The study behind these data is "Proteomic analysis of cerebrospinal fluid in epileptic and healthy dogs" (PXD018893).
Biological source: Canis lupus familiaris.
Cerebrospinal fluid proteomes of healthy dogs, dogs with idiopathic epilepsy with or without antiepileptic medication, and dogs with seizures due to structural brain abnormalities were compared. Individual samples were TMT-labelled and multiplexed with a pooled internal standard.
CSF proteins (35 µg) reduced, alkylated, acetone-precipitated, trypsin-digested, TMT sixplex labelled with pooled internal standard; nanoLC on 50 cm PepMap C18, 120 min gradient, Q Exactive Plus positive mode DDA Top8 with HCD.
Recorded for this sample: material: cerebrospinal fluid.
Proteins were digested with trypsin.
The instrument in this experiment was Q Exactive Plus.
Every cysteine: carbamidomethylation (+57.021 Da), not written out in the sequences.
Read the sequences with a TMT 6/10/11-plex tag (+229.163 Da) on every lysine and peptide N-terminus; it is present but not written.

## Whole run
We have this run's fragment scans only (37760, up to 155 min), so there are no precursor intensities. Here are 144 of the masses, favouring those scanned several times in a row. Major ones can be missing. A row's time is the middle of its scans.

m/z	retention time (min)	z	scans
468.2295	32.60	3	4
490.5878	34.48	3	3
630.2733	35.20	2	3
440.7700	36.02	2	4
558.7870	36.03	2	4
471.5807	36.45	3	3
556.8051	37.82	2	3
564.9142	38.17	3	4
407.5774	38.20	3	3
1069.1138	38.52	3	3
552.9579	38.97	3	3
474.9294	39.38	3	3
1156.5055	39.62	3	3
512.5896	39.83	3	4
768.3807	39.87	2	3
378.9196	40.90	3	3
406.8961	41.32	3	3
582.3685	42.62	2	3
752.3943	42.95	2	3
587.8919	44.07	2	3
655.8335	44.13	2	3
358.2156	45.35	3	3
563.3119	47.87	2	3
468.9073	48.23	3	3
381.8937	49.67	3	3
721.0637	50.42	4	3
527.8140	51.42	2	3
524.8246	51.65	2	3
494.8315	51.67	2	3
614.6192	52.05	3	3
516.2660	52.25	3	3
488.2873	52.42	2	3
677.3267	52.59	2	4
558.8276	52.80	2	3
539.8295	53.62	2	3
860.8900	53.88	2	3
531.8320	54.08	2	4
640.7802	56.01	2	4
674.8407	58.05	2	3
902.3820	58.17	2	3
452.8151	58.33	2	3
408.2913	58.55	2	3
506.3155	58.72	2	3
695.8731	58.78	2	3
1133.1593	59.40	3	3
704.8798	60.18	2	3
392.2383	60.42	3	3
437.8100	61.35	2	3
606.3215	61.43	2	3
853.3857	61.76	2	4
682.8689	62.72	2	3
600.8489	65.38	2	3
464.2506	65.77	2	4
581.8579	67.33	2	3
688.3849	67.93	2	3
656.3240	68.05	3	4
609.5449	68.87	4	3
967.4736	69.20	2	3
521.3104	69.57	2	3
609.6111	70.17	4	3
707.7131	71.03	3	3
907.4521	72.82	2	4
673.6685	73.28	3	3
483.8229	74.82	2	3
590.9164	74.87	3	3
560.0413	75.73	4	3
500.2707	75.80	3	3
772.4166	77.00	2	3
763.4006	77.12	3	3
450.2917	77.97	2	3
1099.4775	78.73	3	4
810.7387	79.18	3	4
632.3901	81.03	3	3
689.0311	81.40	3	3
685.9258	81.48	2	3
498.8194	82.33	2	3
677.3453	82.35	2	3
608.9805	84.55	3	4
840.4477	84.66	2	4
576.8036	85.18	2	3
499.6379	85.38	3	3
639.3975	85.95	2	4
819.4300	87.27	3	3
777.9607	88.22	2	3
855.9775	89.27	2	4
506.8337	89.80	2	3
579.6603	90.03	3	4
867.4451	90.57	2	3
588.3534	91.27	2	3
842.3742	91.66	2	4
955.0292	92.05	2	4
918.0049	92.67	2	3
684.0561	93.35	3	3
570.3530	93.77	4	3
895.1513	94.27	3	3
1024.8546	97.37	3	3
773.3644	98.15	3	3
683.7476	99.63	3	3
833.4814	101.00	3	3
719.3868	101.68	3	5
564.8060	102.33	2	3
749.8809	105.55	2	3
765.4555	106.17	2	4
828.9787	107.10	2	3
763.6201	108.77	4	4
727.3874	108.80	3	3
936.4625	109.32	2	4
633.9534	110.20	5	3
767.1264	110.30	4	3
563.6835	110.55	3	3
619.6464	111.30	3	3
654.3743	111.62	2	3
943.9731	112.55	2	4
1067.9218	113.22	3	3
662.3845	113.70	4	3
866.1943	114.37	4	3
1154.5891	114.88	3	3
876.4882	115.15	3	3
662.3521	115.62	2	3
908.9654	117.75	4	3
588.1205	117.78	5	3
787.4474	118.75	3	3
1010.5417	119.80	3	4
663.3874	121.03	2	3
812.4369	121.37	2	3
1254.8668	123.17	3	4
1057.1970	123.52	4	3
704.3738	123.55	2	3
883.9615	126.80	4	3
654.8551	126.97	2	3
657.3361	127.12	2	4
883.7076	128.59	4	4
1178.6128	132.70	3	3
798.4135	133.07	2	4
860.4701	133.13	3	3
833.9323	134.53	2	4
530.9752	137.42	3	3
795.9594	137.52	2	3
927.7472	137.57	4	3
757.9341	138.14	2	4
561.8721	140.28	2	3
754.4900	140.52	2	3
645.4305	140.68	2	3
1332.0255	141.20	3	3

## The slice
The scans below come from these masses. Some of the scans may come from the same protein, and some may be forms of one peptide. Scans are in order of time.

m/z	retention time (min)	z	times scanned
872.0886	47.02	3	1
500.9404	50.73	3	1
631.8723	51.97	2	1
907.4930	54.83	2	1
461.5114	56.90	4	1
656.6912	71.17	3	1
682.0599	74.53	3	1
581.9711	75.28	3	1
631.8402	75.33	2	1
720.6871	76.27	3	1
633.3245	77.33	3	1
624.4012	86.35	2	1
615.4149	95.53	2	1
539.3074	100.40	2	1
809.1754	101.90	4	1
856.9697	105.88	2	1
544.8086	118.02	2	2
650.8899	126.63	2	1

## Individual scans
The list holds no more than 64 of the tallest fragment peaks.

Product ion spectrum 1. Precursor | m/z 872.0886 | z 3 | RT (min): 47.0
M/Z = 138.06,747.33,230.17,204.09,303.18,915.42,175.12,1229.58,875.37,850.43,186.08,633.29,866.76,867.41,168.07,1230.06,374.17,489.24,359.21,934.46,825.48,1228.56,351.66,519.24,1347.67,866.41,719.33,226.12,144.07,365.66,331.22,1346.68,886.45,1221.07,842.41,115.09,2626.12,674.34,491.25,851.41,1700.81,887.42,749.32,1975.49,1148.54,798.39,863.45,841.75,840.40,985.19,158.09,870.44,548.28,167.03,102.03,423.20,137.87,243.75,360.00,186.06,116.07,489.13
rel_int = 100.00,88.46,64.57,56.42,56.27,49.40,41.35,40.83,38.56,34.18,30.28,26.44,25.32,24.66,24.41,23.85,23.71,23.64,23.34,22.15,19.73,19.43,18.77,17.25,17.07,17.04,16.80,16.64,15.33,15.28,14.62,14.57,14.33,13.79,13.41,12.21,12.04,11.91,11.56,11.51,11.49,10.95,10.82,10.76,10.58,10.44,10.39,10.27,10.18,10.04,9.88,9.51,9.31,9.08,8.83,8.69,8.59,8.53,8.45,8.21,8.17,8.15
Likeliest peptide: ECNNPAPQQGGKPCEGEQR (99%)
From: Complement component C6 (C6, A0A8I3MKJ7)
Peak identities: 747.33 (b(4)) | 230.17 (cleaved tag) | 303.18 (y(2)) | 915.42 (b(6)) | 175.12 (y(1)) | 875.37 (y(7)) | 850.43 (y(13)^2) | 633.29 (b(3)) | 489.24 (y(4)) | 359.21 (b(1)) | 934.46 (y(15)^2) | 825.48 (internal-PQQGGK) | 519.24 (b(2)) | 866.41 (precursor-NH3^3) | 719.33 (a(4)) | 331.22 (a(1)) | 1346.68 (y(10)) | 491.25 (a(2)) | 158.09 (y(1)-NH3) | 870.44 (b(12)^2)

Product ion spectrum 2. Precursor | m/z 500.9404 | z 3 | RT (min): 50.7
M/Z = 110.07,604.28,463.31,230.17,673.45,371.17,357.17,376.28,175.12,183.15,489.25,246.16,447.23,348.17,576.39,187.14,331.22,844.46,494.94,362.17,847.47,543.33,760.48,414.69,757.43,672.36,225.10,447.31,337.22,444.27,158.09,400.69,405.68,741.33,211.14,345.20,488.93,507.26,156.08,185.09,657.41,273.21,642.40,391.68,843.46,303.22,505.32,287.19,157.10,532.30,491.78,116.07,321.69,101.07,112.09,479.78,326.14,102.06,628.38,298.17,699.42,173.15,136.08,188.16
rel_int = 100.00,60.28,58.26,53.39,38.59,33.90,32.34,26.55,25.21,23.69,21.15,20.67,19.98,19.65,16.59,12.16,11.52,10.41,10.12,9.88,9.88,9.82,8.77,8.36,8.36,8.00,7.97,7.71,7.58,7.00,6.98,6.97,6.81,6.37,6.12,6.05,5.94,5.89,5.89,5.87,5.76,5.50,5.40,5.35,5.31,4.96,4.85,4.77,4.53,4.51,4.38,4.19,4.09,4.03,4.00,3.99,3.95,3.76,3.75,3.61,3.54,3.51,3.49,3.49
Likeliest peptide: GSDN(deam)HSPISK (99%)
From: Contactin-1 (CNTN1, A0A8I3Q752)
Peak identities: 110.07 (H immonium) | 604.28 (b(4)) | 463.31 (y(2)) | 230.17 (cleaved tag) | 673.45 (y(4)) | 371.17 (b(5)^2) | 376.28 (y(1)) | 183.15 (internal-PI-CO) | 489.25 (b(3)) | 576.39 (y(3)) | 494.94 (precursor-H2O^3) | 362.17 (b(5)-H2O^2) | 760.48 (y(5)) | 414.69 (b(6)^2) | 225.10 (internal-HS) | 337.22 (y(4)^2) | 405.68 (b(6)-H2O^2) | 741.33 (b(5)) | 211.14 (internal-PI) | 185.09 (internal-SP) | 287.19 (b(1)) | 157.10 (internal-SP-CO)

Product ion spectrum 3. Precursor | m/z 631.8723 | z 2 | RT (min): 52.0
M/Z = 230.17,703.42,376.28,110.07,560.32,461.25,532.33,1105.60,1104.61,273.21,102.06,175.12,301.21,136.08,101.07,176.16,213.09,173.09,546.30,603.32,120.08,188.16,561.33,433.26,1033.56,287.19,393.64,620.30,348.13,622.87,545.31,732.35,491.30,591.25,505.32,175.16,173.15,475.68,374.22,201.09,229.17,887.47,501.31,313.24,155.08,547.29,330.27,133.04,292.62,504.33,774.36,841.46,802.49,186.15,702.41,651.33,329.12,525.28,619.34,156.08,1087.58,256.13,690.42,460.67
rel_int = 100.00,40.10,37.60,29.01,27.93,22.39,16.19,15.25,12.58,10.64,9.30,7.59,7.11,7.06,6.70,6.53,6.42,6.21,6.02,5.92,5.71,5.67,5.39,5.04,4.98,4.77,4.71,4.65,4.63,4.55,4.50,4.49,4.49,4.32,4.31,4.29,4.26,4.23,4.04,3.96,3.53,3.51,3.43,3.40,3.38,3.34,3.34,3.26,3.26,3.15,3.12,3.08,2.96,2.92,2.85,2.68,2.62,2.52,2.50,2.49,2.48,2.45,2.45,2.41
Likeliest peptide: GSSVPTEK (98%)
From: Complement component C6 (C6, A0A8I3MKJ7)
Peak identities: 230.17 (cleaved tag) | 703.42 (y(4)) | 376.28 (y(1)) | 560.32 (b(4)) | 461.25 (b(3)) | 102.06 (E immonium) | 433.26 (a(3)) | 287.19 (b(1)) | 622.87 (precursor-H2O^2) | 505.32 (y(2)) | 374.22 (b(2)) | 887.47 (b(7)) | 802.49 (y(5))

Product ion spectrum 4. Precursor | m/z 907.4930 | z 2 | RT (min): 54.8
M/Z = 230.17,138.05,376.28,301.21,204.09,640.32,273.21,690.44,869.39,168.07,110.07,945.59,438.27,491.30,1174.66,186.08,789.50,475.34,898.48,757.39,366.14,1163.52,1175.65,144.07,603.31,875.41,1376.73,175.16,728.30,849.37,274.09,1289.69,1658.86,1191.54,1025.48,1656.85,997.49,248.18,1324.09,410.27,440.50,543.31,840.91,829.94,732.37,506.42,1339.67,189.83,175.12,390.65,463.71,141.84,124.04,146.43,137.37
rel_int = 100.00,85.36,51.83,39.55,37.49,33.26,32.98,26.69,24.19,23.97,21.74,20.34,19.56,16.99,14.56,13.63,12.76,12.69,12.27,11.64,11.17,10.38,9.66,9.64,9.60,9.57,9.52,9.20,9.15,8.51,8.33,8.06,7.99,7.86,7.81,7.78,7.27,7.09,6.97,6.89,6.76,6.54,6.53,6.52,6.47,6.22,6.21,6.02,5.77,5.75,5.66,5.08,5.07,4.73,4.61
Likeliest peptide: AHSDGGDGVVSQVK (99%)
From: Contactin-1 (CNTN1, A0A8I3Q752)
Peak identities: 230.17 (cleaved tag) | 376.28 (y(1)) | 301.21 (b(1)) | 640.32 (b(4)) | 273.21 (a(1)) | 690.44 (y(4)) | 869.39 (b(7)) | 110.07 (H immonium) | 945.59 (y(7)) | 438.27 (b(2)) | 1174.66 (y(10)) | 789.50 (y(5)) | 475.34 (y(2)) | 898.48 (precursor-H2O^2) | 757.39 (y(13)^2) | 1376.73 (y(12)) | 1289.69 (y(11)) | 1025.48 (b(9)) | 997.49 (a(9)) | 410.27 (a(2)) | 463.71 (b(8)^2)

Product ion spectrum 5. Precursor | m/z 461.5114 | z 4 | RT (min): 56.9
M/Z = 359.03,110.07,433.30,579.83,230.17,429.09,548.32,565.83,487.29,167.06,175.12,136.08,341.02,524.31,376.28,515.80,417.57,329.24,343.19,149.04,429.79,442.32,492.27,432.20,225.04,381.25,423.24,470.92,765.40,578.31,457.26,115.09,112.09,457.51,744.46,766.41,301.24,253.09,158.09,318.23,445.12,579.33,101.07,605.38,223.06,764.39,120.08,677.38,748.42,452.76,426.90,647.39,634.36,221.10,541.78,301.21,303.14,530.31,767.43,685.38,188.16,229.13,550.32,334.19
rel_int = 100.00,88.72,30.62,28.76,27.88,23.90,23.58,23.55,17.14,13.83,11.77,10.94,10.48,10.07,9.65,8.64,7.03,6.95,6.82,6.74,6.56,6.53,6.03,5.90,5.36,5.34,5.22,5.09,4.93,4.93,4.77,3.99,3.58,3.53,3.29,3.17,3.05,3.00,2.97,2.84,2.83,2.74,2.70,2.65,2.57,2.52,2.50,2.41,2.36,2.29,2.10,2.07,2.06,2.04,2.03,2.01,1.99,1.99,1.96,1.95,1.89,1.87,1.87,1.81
Likeliest peptide: VLYRPDGQHDGK (99%)
From: Contactin-1 (CNTN1, A0A8I3Q752)
Peak identities: 110.07 (H immonium) | 433.30 (y(2)) | 579.83 (b(8)^2) | 230.17 (cleaved tag) | 548.32 (y(3)) | 487.29 (b(6)^2) | 136.08 (Y immonium) | 376.28 (y(1)) | 515.80 (b(7)^2) | 329.24 (b(1)) | 343.19 (y(4)^2) | 442.32 (b(2)) | 381.25 (b(4)^2) | 470.92 (b(10)^3) | 457.26 (precursor-NH3^4) | 112.09 (R-NH3 immonium) | 457.51 (precursor-NH3^4 isotope) | 744.46 (b(4)-NH3) | 301.24 (a(1)) | 253.09 (internal-HD) | 101.07 (Q immonium) | 605.38 (b(3)) | 541.78 (y(8)^2) | 530.31 (y(3)-H2O) | 685.38 (y(4)) | 229.13 (y(4)^3) | 334.19 (y(4)-H2O^2)

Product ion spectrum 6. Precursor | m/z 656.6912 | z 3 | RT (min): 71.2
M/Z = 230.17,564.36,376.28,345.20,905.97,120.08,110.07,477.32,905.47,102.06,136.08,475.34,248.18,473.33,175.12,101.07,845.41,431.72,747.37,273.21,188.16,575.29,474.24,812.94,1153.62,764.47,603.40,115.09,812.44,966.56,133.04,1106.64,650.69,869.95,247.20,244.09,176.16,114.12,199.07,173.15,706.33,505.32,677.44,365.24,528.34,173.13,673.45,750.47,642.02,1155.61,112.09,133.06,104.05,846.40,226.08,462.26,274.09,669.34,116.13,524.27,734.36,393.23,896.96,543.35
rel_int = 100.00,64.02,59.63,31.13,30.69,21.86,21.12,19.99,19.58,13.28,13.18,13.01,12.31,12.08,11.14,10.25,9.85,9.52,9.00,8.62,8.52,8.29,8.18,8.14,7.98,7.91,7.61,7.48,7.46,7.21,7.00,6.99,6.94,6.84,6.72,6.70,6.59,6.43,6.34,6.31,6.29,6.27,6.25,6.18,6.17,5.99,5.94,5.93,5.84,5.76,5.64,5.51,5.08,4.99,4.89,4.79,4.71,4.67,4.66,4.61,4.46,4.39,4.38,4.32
Likeliest peptide: DETMRPSTAFQVK (99%)
From: Contactin-1 (CNTN1, A0A8I3Q752)
Peak identities: 230.17 (cleaved tag) | 376.28 (y(1)) | 345.20 (b(1)) | 120.08 (F immonium) | 102.06 (E immonium) | 475.34 (y(2)) | 101.07 (Q immonium) | 845.41 (b(5)-NH3) | 431.72 (b(5)^2) | 747.37 (b(11)^2) | 575.29 (b(3)) | 474.24 (b(2)) | 812.94 (y(12)^2 isotope) | 603.40 (y(3)) | 812.44 (y(12)^2) | 1106.64 (y(8)) | 650.69 (precursor-H2O^3) | 706.33 (b(4)) | 750.47 (y(4)) | 112.09 (R-NH3 immonium) | 104.05 (M immonium)

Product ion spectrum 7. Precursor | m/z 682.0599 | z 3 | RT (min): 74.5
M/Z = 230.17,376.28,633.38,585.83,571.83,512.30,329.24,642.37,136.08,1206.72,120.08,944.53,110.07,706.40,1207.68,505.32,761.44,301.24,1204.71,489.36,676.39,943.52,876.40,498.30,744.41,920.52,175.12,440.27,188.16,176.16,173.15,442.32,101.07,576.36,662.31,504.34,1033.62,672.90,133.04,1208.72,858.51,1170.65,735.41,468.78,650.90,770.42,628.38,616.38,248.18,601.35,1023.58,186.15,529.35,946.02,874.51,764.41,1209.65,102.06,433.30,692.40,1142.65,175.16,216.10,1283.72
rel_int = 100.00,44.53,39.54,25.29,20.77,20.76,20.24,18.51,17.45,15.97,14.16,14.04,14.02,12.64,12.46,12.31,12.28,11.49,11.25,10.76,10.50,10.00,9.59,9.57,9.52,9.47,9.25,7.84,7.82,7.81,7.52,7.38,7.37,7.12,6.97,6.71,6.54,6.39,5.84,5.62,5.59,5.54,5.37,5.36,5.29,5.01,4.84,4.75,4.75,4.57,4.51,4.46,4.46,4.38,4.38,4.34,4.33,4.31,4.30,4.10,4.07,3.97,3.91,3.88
Likeliest peptide: KYEGSFLQGAEK (99%)
From: Complement component C6 (C6, A0A8I3MKJ7)
Peak identities: 230.17 (cleaved tag) | 376.28 (y(1)) | 633.38 (y(4)) | 585.83 (b(6)^2) | 512.30 (b(5)^2) | 642.37 (b(7)^2) | 136.08 (Y immonium) | 120.08 (F immonium) | 706.40 (b(8)^2) | 505.32 (y(2)) | 761.44 (y(5)) | 676.39 (precursor-NH3^3) | 744.41 (y(5)-NH3) | 440.27 (b(3)^2) | 101.07 (Q immonium) | 576.36 (y(3)) | 1170.65 (b(6)) | 468.78 (b(4)^2) | 1023.58 (b(5)) | 874.51 (y(6)) | 102.06 (E immonium)

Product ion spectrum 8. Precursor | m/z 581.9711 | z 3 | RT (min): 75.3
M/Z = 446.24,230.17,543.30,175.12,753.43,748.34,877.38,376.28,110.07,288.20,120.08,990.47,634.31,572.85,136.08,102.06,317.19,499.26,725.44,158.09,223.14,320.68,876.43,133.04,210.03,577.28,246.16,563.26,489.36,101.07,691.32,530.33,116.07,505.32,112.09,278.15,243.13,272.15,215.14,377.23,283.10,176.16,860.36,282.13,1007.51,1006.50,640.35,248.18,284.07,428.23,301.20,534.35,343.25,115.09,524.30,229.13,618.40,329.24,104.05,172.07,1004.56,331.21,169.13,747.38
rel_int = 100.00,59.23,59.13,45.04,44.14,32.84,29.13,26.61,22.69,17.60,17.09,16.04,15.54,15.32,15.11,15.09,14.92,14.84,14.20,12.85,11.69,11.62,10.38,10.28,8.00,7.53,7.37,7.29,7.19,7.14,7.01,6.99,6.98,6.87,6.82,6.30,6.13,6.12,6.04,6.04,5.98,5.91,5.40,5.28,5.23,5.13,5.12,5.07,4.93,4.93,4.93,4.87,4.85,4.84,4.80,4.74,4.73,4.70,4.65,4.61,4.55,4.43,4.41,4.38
Likeliest peptide: TDPPIIEGNMEAAR selected as M+1 (98%)
From: Contactin-1 (CNTN1, A0A8I3Q752)
Peak identities: 446.24 (b(2)) | 230.17 (cleaved tag) | 543.30 (b(3)) | 175.12 (y(1)) | 753.43 (b(5)) | 748.34 (y(7)) | 877.38 (y(8)) | 990.47 (y(9)) | 102.06 (E immonium) | 317.19 (y(3)) | 725.44 (a(5)) | 158.09 (y(1)-NH3) | 577.28 (y(5)) | 246.16 (y(2)) | 691.32 (y(6)) | 112.09 (R-NH3 immonium) | 243.13 (internal-IE) | 215.14 (internal-IE-CO) | 860.36 (y(8)-NH3) | 640.35 (b(4)) | 428.23 (b(2)-H2O) | 229.13 (y(2)-NH3) | 104.05 (M immonium) | 172.07 (internal-GN) | 331.21 (b(1))

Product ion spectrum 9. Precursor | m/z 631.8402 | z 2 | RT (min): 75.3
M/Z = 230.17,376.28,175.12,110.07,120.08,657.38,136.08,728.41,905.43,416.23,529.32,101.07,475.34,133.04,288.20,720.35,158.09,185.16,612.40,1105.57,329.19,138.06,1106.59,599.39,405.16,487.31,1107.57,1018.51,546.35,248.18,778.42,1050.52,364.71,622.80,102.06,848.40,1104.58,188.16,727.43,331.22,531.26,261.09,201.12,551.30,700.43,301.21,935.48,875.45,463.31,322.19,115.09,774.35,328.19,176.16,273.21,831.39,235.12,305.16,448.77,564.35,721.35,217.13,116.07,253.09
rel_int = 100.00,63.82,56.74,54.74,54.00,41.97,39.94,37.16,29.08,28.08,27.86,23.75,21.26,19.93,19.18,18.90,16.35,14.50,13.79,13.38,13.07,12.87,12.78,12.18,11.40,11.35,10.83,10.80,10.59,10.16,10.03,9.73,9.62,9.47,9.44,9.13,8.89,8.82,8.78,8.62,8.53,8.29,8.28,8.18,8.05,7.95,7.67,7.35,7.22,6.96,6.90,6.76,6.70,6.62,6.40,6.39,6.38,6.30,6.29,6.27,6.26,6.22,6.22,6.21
Likeliest peptide: TVGYQYFR (95%)
From: Complement component C6 (C6, A0A8I3MKJ7)
Peak identities: 230.17 (cleaved tag) | 175.12 (y(1)) | 120.08 (F immonium) | 136.08 (Y immonium) | 101.07 (Q immonium) | 158.09 (y(1)-NH3) | 487.31 (b(3)) | 778.42 (b(5)) | 331.22 (b(1)) | 322.19 (y(2)) | 305.16 (y(2)-NH3)
Further peaks fit a co-eluting peptide: GELQAM(ox)LGQSSEELR (3+, m/z 631.66): 288.20 (y(2)) | 416.23 (b(2)) | 529.32 (b(3)) | 657.38 (b(4)) | 720.35 (y(6)) | 728.41 (b(5)) | 875.45 (b(6)) | 905.43 (y(8)) | 1018.51 (y(9))

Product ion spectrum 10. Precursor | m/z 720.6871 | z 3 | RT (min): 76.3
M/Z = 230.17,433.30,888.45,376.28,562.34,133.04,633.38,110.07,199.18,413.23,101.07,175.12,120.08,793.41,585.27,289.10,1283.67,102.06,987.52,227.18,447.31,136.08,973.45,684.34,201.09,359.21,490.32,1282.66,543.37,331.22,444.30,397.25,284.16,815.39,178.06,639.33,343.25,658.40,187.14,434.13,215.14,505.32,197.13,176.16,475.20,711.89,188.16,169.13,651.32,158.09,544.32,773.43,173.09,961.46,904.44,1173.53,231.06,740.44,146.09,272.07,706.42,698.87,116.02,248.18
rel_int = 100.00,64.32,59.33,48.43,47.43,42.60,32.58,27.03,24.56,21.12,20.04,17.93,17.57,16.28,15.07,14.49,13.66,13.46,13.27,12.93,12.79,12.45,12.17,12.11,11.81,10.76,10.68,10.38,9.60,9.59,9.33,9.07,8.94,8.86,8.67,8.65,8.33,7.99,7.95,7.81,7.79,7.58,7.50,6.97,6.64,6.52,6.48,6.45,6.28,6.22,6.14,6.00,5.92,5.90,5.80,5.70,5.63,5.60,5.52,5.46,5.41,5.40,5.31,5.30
Likeliest peptide: LTVDDDVAEGTMVGDHTR (99%)
From: Neurexin 3 (NRXN3, A0A8C0T2T4)
Peak identities: 230.17 (cleaved tag) | 888.45 (b(6)) | 110.07 (H immonium) | 413.23 (y(3)) | 175.12 (y(1)) | 585.27 (y(5)) | 102.06 (E immonium) | 987.52 (b(7)) | 973.45 (y(9)) | 684.34 (y(6)) | 543.37 (b(3)) | 444.30 (b(2)) | 815.39 (y(7)) | 343.25 (b(1)) | 658.40 (b(4)) | 158.09 (y(1)-NH3) | 773.43 (b(5)) | 1173.53 (y(11))

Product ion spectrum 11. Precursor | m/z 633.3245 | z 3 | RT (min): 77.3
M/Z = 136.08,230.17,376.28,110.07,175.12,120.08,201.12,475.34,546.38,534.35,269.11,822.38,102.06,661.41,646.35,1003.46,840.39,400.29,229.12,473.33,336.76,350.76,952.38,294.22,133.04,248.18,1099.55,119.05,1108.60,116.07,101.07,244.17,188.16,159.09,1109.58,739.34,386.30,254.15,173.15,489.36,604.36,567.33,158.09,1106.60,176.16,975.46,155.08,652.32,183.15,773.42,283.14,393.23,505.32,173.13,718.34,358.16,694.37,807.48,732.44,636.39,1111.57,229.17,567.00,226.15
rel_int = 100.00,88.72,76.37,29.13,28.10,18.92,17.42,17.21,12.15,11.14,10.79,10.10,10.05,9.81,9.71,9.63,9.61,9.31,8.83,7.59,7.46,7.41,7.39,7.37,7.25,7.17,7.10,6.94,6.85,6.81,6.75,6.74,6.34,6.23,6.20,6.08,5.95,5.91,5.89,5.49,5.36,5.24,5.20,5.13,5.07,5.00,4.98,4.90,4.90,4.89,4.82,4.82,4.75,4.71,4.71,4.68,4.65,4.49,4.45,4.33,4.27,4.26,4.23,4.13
Likeliest peptide: YDGSSTYYADAVK (99%)
From: Ig-like domain-containing protein (A0A8C0RAL9)
Peak identities: 136.08 (Y immonium) | 230.17 (cleaved tag) | 376.28 (y(1)) | 475.34 (y(2)) | 546.38 (y(3)) | 822.38 (b(6)-H2O) | 661.41 (y(4)) | 1003.46 (b(7)) | 840.39 (b(6)) | 739.34 (b(5)) | 975.46 (a(7)) | 652.32 (b(4)) | 393.23 (b(1)) | 732.44 (y(5))

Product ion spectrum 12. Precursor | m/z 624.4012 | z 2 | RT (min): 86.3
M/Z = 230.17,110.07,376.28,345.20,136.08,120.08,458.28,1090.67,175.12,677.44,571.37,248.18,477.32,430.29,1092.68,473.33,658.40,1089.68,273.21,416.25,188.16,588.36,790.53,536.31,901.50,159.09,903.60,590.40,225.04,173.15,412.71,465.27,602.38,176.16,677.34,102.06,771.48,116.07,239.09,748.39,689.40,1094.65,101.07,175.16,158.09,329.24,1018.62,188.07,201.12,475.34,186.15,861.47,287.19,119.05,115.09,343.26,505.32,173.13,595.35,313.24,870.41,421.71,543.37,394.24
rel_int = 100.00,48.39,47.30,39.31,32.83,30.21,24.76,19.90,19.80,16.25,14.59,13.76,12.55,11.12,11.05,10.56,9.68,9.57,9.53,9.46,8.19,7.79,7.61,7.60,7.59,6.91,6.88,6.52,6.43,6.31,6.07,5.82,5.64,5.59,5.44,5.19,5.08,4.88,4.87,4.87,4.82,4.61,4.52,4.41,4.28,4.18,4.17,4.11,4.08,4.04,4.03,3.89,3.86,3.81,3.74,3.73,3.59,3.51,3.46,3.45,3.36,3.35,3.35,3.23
Likeliest peptide: DLISLTK (99%)
From: Complement component C6 (C6, A0A8I3MKJ7)
Peak identities: 230.17 (cleaved tag) | 376.28 (y(1)) | 345.20 (b(1)) | 458.28 (b(2)) | 677.44 (y(4)) | 571.37 (b(3)) | 477.32 (y(2)) | 430.29 (a(2)) | 658.40 (b(4)) | 790.53 (y(5)) | 903.60 (y(6)) | 590.40 (y(3)) | 771.48 (b(5)) | 543.37 (a(3))

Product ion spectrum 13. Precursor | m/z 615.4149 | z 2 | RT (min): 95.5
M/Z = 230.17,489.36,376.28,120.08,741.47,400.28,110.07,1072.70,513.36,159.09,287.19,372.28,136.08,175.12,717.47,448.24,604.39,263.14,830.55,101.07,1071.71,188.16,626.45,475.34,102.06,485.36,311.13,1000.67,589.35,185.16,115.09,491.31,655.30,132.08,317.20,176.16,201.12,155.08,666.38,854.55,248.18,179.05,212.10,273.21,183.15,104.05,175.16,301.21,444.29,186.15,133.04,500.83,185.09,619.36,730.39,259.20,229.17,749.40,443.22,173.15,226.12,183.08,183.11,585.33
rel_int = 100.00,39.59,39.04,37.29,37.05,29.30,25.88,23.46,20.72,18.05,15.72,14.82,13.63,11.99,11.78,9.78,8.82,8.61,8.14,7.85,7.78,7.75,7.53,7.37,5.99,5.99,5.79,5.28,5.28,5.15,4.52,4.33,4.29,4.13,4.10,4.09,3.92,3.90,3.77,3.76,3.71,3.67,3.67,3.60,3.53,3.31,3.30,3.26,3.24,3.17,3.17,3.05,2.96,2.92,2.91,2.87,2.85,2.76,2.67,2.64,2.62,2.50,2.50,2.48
Likeliest peptide: GLILDLK (95%)
From: Neurexin 3 (NRXN3, A0A8C0T2T4)
Peak identities: 230.17 (cleaved tag) | 489.36 (y(2)) | 376.28 (y(1)) | 741.47 (b(5)) | 400.28 (b(2)) | 513.36 (b(3)) | 287.19 (b(1)) | 372.28 (a(2)) | 717.47 (y(4)) | 604.39 (y(3)) | 830.55 (y(5)) | 626.45 (b(4)) | 485.36 (a(3)) | 854.55 (b(6)) | 259.20 (a(1))

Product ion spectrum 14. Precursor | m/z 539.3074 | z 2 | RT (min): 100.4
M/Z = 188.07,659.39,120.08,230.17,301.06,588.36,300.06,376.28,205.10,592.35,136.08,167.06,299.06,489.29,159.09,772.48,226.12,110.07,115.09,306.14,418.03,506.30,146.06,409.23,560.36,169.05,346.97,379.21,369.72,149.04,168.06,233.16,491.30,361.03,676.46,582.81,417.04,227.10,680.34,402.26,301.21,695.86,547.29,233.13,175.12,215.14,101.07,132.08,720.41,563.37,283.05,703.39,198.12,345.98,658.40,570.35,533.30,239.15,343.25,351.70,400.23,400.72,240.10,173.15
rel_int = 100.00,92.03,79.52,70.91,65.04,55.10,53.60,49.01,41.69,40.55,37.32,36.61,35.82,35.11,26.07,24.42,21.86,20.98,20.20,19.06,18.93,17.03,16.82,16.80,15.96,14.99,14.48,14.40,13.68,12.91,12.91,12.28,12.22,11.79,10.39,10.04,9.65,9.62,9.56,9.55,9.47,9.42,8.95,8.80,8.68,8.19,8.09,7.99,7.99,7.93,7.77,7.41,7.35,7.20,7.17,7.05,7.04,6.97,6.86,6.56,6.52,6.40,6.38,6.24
Likeliest peptide: ATSVALTW (90%)
From: Contactin-1 (CNTN1, A0A8I3Q752)
Peak identities: 659.39 (b(5)) | 230.17 (cleaved tag) | 588.36 (b(4)) | 205.10 (y(1)) | 489.29 (b(3)) | 159.09 (W immonium) | 772.48 (b(6)) | 306.14 (y(2)) | 560.36 (a(4)) | 402.26 (b(2)) | 301.21 (b(1)) | 570.35 (b(4)-H2O)

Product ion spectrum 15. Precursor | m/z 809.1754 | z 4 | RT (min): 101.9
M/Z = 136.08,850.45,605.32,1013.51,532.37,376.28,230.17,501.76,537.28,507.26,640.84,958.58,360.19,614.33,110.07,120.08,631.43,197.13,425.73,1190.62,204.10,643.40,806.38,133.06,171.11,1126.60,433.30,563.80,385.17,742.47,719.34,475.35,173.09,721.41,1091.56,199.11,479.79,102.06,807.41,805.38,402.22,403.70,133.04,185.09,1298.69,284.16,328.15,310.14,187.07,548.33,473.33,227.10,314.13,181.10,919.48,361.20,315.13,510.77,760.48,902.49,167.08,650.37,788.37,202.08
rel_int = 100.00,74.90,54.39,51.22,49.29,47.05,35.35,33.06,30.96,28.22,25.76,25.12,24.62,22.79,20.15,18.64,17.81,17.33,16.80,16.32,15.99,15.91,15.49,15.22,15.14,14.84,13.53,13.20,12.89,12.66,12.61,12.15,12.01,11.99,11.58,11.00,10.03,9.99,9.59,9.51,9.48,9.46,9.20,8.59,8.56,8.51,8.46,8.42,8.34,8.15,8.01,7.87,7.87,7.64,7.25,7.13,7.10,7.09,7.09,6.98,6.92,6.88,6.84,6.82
Likeliest peptide: GDGPYSLTAVINSAQDAPSEAPTEVGVK selected as M+2 (80%) / GDGPYSLTAVIN(deam)SAQDAPSEAPTEVGVK selected as M+1 (5%)
From: Contactin-1 (CNTN1, A0A8I3Q752)
Peak identities, taking the likeliest candidate: 136.08 (Y immonium) | 532.37 (y(3)) | 376.28 (y(1)) | 230.17 (cleaved tag) | 958.58 (y(7)) | 631.43 (y(4)) | 1190.62 (b(10)) | 806.38 (b(6)) | 385.17 (internal-APSE) | 742.47 (y(5)-H2O) | 719.34 (b(5)) | 475.35 (y(2)) | 1091.56 (b(9)) | 479.79 (y(7)^2) | 102.06 (E immonium) | 402.22 (b(2)) | 328.15 (internal-PTE) | 310.14 (internal-PTE-H2O) | 314.13 (internal-PSE) | 919.48 (b(7)) | 315.13 (internal-AQD) | 760.48 (y(5)) | 788.37 (b(6)-H2O)

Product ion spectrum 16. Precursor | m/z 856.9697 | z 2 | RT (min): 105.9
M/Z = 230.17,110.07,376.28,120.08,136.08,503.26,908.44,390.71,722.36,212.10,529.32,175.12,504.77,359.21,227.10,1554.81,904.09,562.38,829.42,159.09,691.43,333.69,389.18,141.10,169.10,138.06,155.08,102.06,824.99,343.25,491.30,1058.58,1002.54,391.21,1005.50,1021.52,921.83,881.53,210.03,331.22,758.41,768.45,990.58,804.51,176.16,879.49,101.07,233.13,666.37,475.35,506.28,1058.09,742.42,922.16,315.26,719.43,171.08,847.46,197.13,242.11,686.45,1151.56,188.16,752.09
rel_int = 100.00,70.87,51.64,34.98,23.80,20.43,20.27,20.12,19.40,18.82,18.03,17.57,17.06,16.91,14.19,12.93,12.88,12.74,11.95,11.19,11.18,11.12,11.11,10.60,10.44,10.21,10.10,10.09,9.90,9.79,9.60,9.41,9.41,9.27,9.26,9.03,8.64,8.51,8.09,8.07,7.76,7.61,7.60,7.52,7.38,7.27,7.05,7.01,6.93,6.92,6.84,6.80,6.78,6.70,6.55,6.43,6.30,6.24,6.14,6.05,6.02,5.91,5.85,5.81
Likeliest peptide: EFSEWLESVK selected as M+1 (99%)
From: Complement component C6 (C6, A0A8I3MKJ7)
Peak identities: 230.17 (cleaved tag) | 376.28 (y(1)) | 120.08 (F immonium) | 908.44 (b(5)) | 722.36 (b(4)) | 359.21 (b(1)) | 562.38 (y(3)) | 159.09 (W immonium) | 691.43 (y(4)) | 102.06 (E immonium) | 1021.52 (b(6)) | 331.22 (a(1)) | 990.58 (y(6)) | 804.51 (y(5)) | 475.35 (y(2)) | 506.28 (b(2)) | 847.46 (precursor-H2O^2)

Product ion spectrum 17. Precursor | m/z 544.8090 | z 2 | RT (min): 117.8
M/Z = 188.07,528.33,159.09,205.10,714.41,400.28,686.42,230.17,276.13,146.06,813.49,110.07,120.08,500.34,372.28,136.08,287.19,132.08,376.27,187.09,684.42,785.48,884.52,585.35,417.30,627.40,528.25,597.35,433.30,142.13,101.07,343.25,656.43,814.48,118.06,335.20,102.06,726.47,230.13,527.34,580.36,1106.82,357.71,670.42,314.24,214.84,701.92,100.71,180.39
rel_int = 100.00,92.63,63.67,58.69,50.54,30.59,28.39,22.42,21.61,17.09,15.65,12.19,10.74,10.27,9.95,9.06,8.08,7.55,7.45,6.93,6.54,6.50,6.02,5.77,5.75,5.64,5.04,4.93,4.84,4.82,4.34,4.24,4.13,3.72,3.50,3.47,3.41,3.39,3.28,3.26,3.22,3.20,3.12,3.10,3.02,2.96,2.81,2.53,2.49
Likeliest peptide: GLQWVAW (99%)
From: Ig-like domain-containing protein (A0A8C0RAL9)
Peak identities: 528.33 (b(3)) | 159.09 (W immonium) | 205.10 (y(1)) | 714.41 (b(4)) | 400.28 (b(2)) | 686.42 (a(4)) | 230.17 (cleaved tag) | 276.13 (y(2)) | 813.49 (b(5)) | 500.34 (a(3)) | 372.28 (a(2)) | 287.19 (b(1)) | 187.09 (y(1)-H2O) | 884.52 (b(6)) | 101.07 (Q immonium)

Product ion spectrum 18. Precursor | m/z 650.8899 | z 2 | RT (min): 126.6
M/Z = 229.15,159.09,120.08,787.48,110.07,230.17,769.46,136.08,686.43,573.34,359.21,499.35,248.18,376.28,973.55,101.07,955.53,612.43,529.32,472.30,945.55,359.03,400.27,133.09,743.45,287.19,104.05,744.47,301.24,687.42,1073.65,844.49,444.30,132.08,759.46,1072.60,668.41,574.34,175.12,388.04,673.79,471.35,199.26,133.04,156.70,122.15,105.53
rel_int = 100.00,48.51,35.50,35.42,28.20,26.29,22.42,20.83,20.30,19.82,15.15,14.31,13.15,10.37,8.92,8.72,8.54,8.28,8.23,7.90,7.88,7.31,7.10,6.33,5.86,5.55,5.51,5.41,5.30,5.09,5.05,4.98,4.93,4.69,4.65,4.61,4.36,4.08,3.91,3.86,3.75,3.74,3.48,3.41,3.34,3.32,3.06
Likeliest peptide: ELTITWVPL (99%)
From: Contactin-1 (CNTN1, A0A8I3Q752)
Peak identities: 229.15 (y(2)) | 159.09 (W immonium) | 787.48 (b(5)) | 769.46 (b(5)-H2O) | 686.43 (b(4)) | 573.34 (b(3)) | 359.21 (b(1)) | 973.55 (b(6)) | 955.53 (b(6)-H2O) | 472.30 (b(2)) | 444.30 (a(2)) | 668.41 (b(4)-H2O)

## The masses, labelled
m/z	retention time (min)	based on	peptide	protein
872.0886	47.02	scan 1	ECNNPAPQQGGKPCEGEQR	Complement component C6 (A0A8I3MKJ7)
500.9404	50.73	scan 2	GSDN(deam)HSPISK	CNTN1
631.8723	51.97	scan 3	GSSVPTEK	Complement component C6 (A0A8I3MKJ7)
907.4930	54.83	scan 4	AHSDGGDGVVSQVK	CNTN1
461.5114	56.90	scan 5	VLYRPDGQHDGK	CNTN1
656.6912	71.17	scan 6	DETMRPSTAFQVK	CNTN1
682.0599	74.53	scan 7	KYEGSFLQGAEK	Complement component C6 (A0A8I3MKJ7)
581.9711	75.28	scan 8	TDPPIIEGNMEAAR selected as M+1	CNTN1
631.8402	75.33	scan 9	TVGYQYFR	Complement component C6 (A0A8I3MKJ7)
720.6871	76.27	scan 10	LTVDDDVAEGTMVGDHTR	NRXN3
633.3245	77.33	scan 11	YDGSSTYYADAVK	Ig-like domain-containing protein (A0A8C0RAL9)
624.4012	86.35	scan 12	DLISLTK	Complement component C6 (A0A8I3MKJ7)
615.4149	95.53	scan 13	GLILDLK	NRXN3
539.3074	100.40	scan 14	ATSVALTW	CNTN1
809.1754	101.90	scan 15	GDGPYSLTAVINSAQDAPSEAPTEVGVK selected as M+2 (uncertain)	CNTN1
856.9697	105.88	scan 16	EFSEWLESVK selected as M+1	Complement component C6 (A0A8I3MKJ7)
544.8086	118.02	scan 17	GLQWVAW	Ig-like domain-containing protein (A0A8C0RAL9)
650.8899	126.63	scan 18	ELTITWVPL	CNTN1

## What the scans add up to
- Scans 1, 3, 7, 9, 12 and 16: 6 peptides of Complement component C6 (C6, A0A8I3MKJ7). These scans cover residues 279-285, 450-461, 482-499, 610-628 and 700-707 of its 956 residues.
- Scans 2, 4, 5, 6, 8, 14, 15 and 18: 8 peptides of Contactin-1 (CNTN1, A0A8I3Q752). These scans cover residues 642-649, 652-661, 679-692, 747-755, 796-808, 816-843, 967-978 and 1003-1016 of its 1043 residues.
- Scans 10 and 13: 2 peptides of Neurexin 3 (NRXN3, A0A8C0T2T4). These scans cover residues 174-180 and 779-796 of its 1664 residues.
- Scans 11 and 17: 2 peptides of Ig-like domain-containing protein (A0A8C0RAL9). These scans cover residues 44-50 and 53-65 of its 108 residues.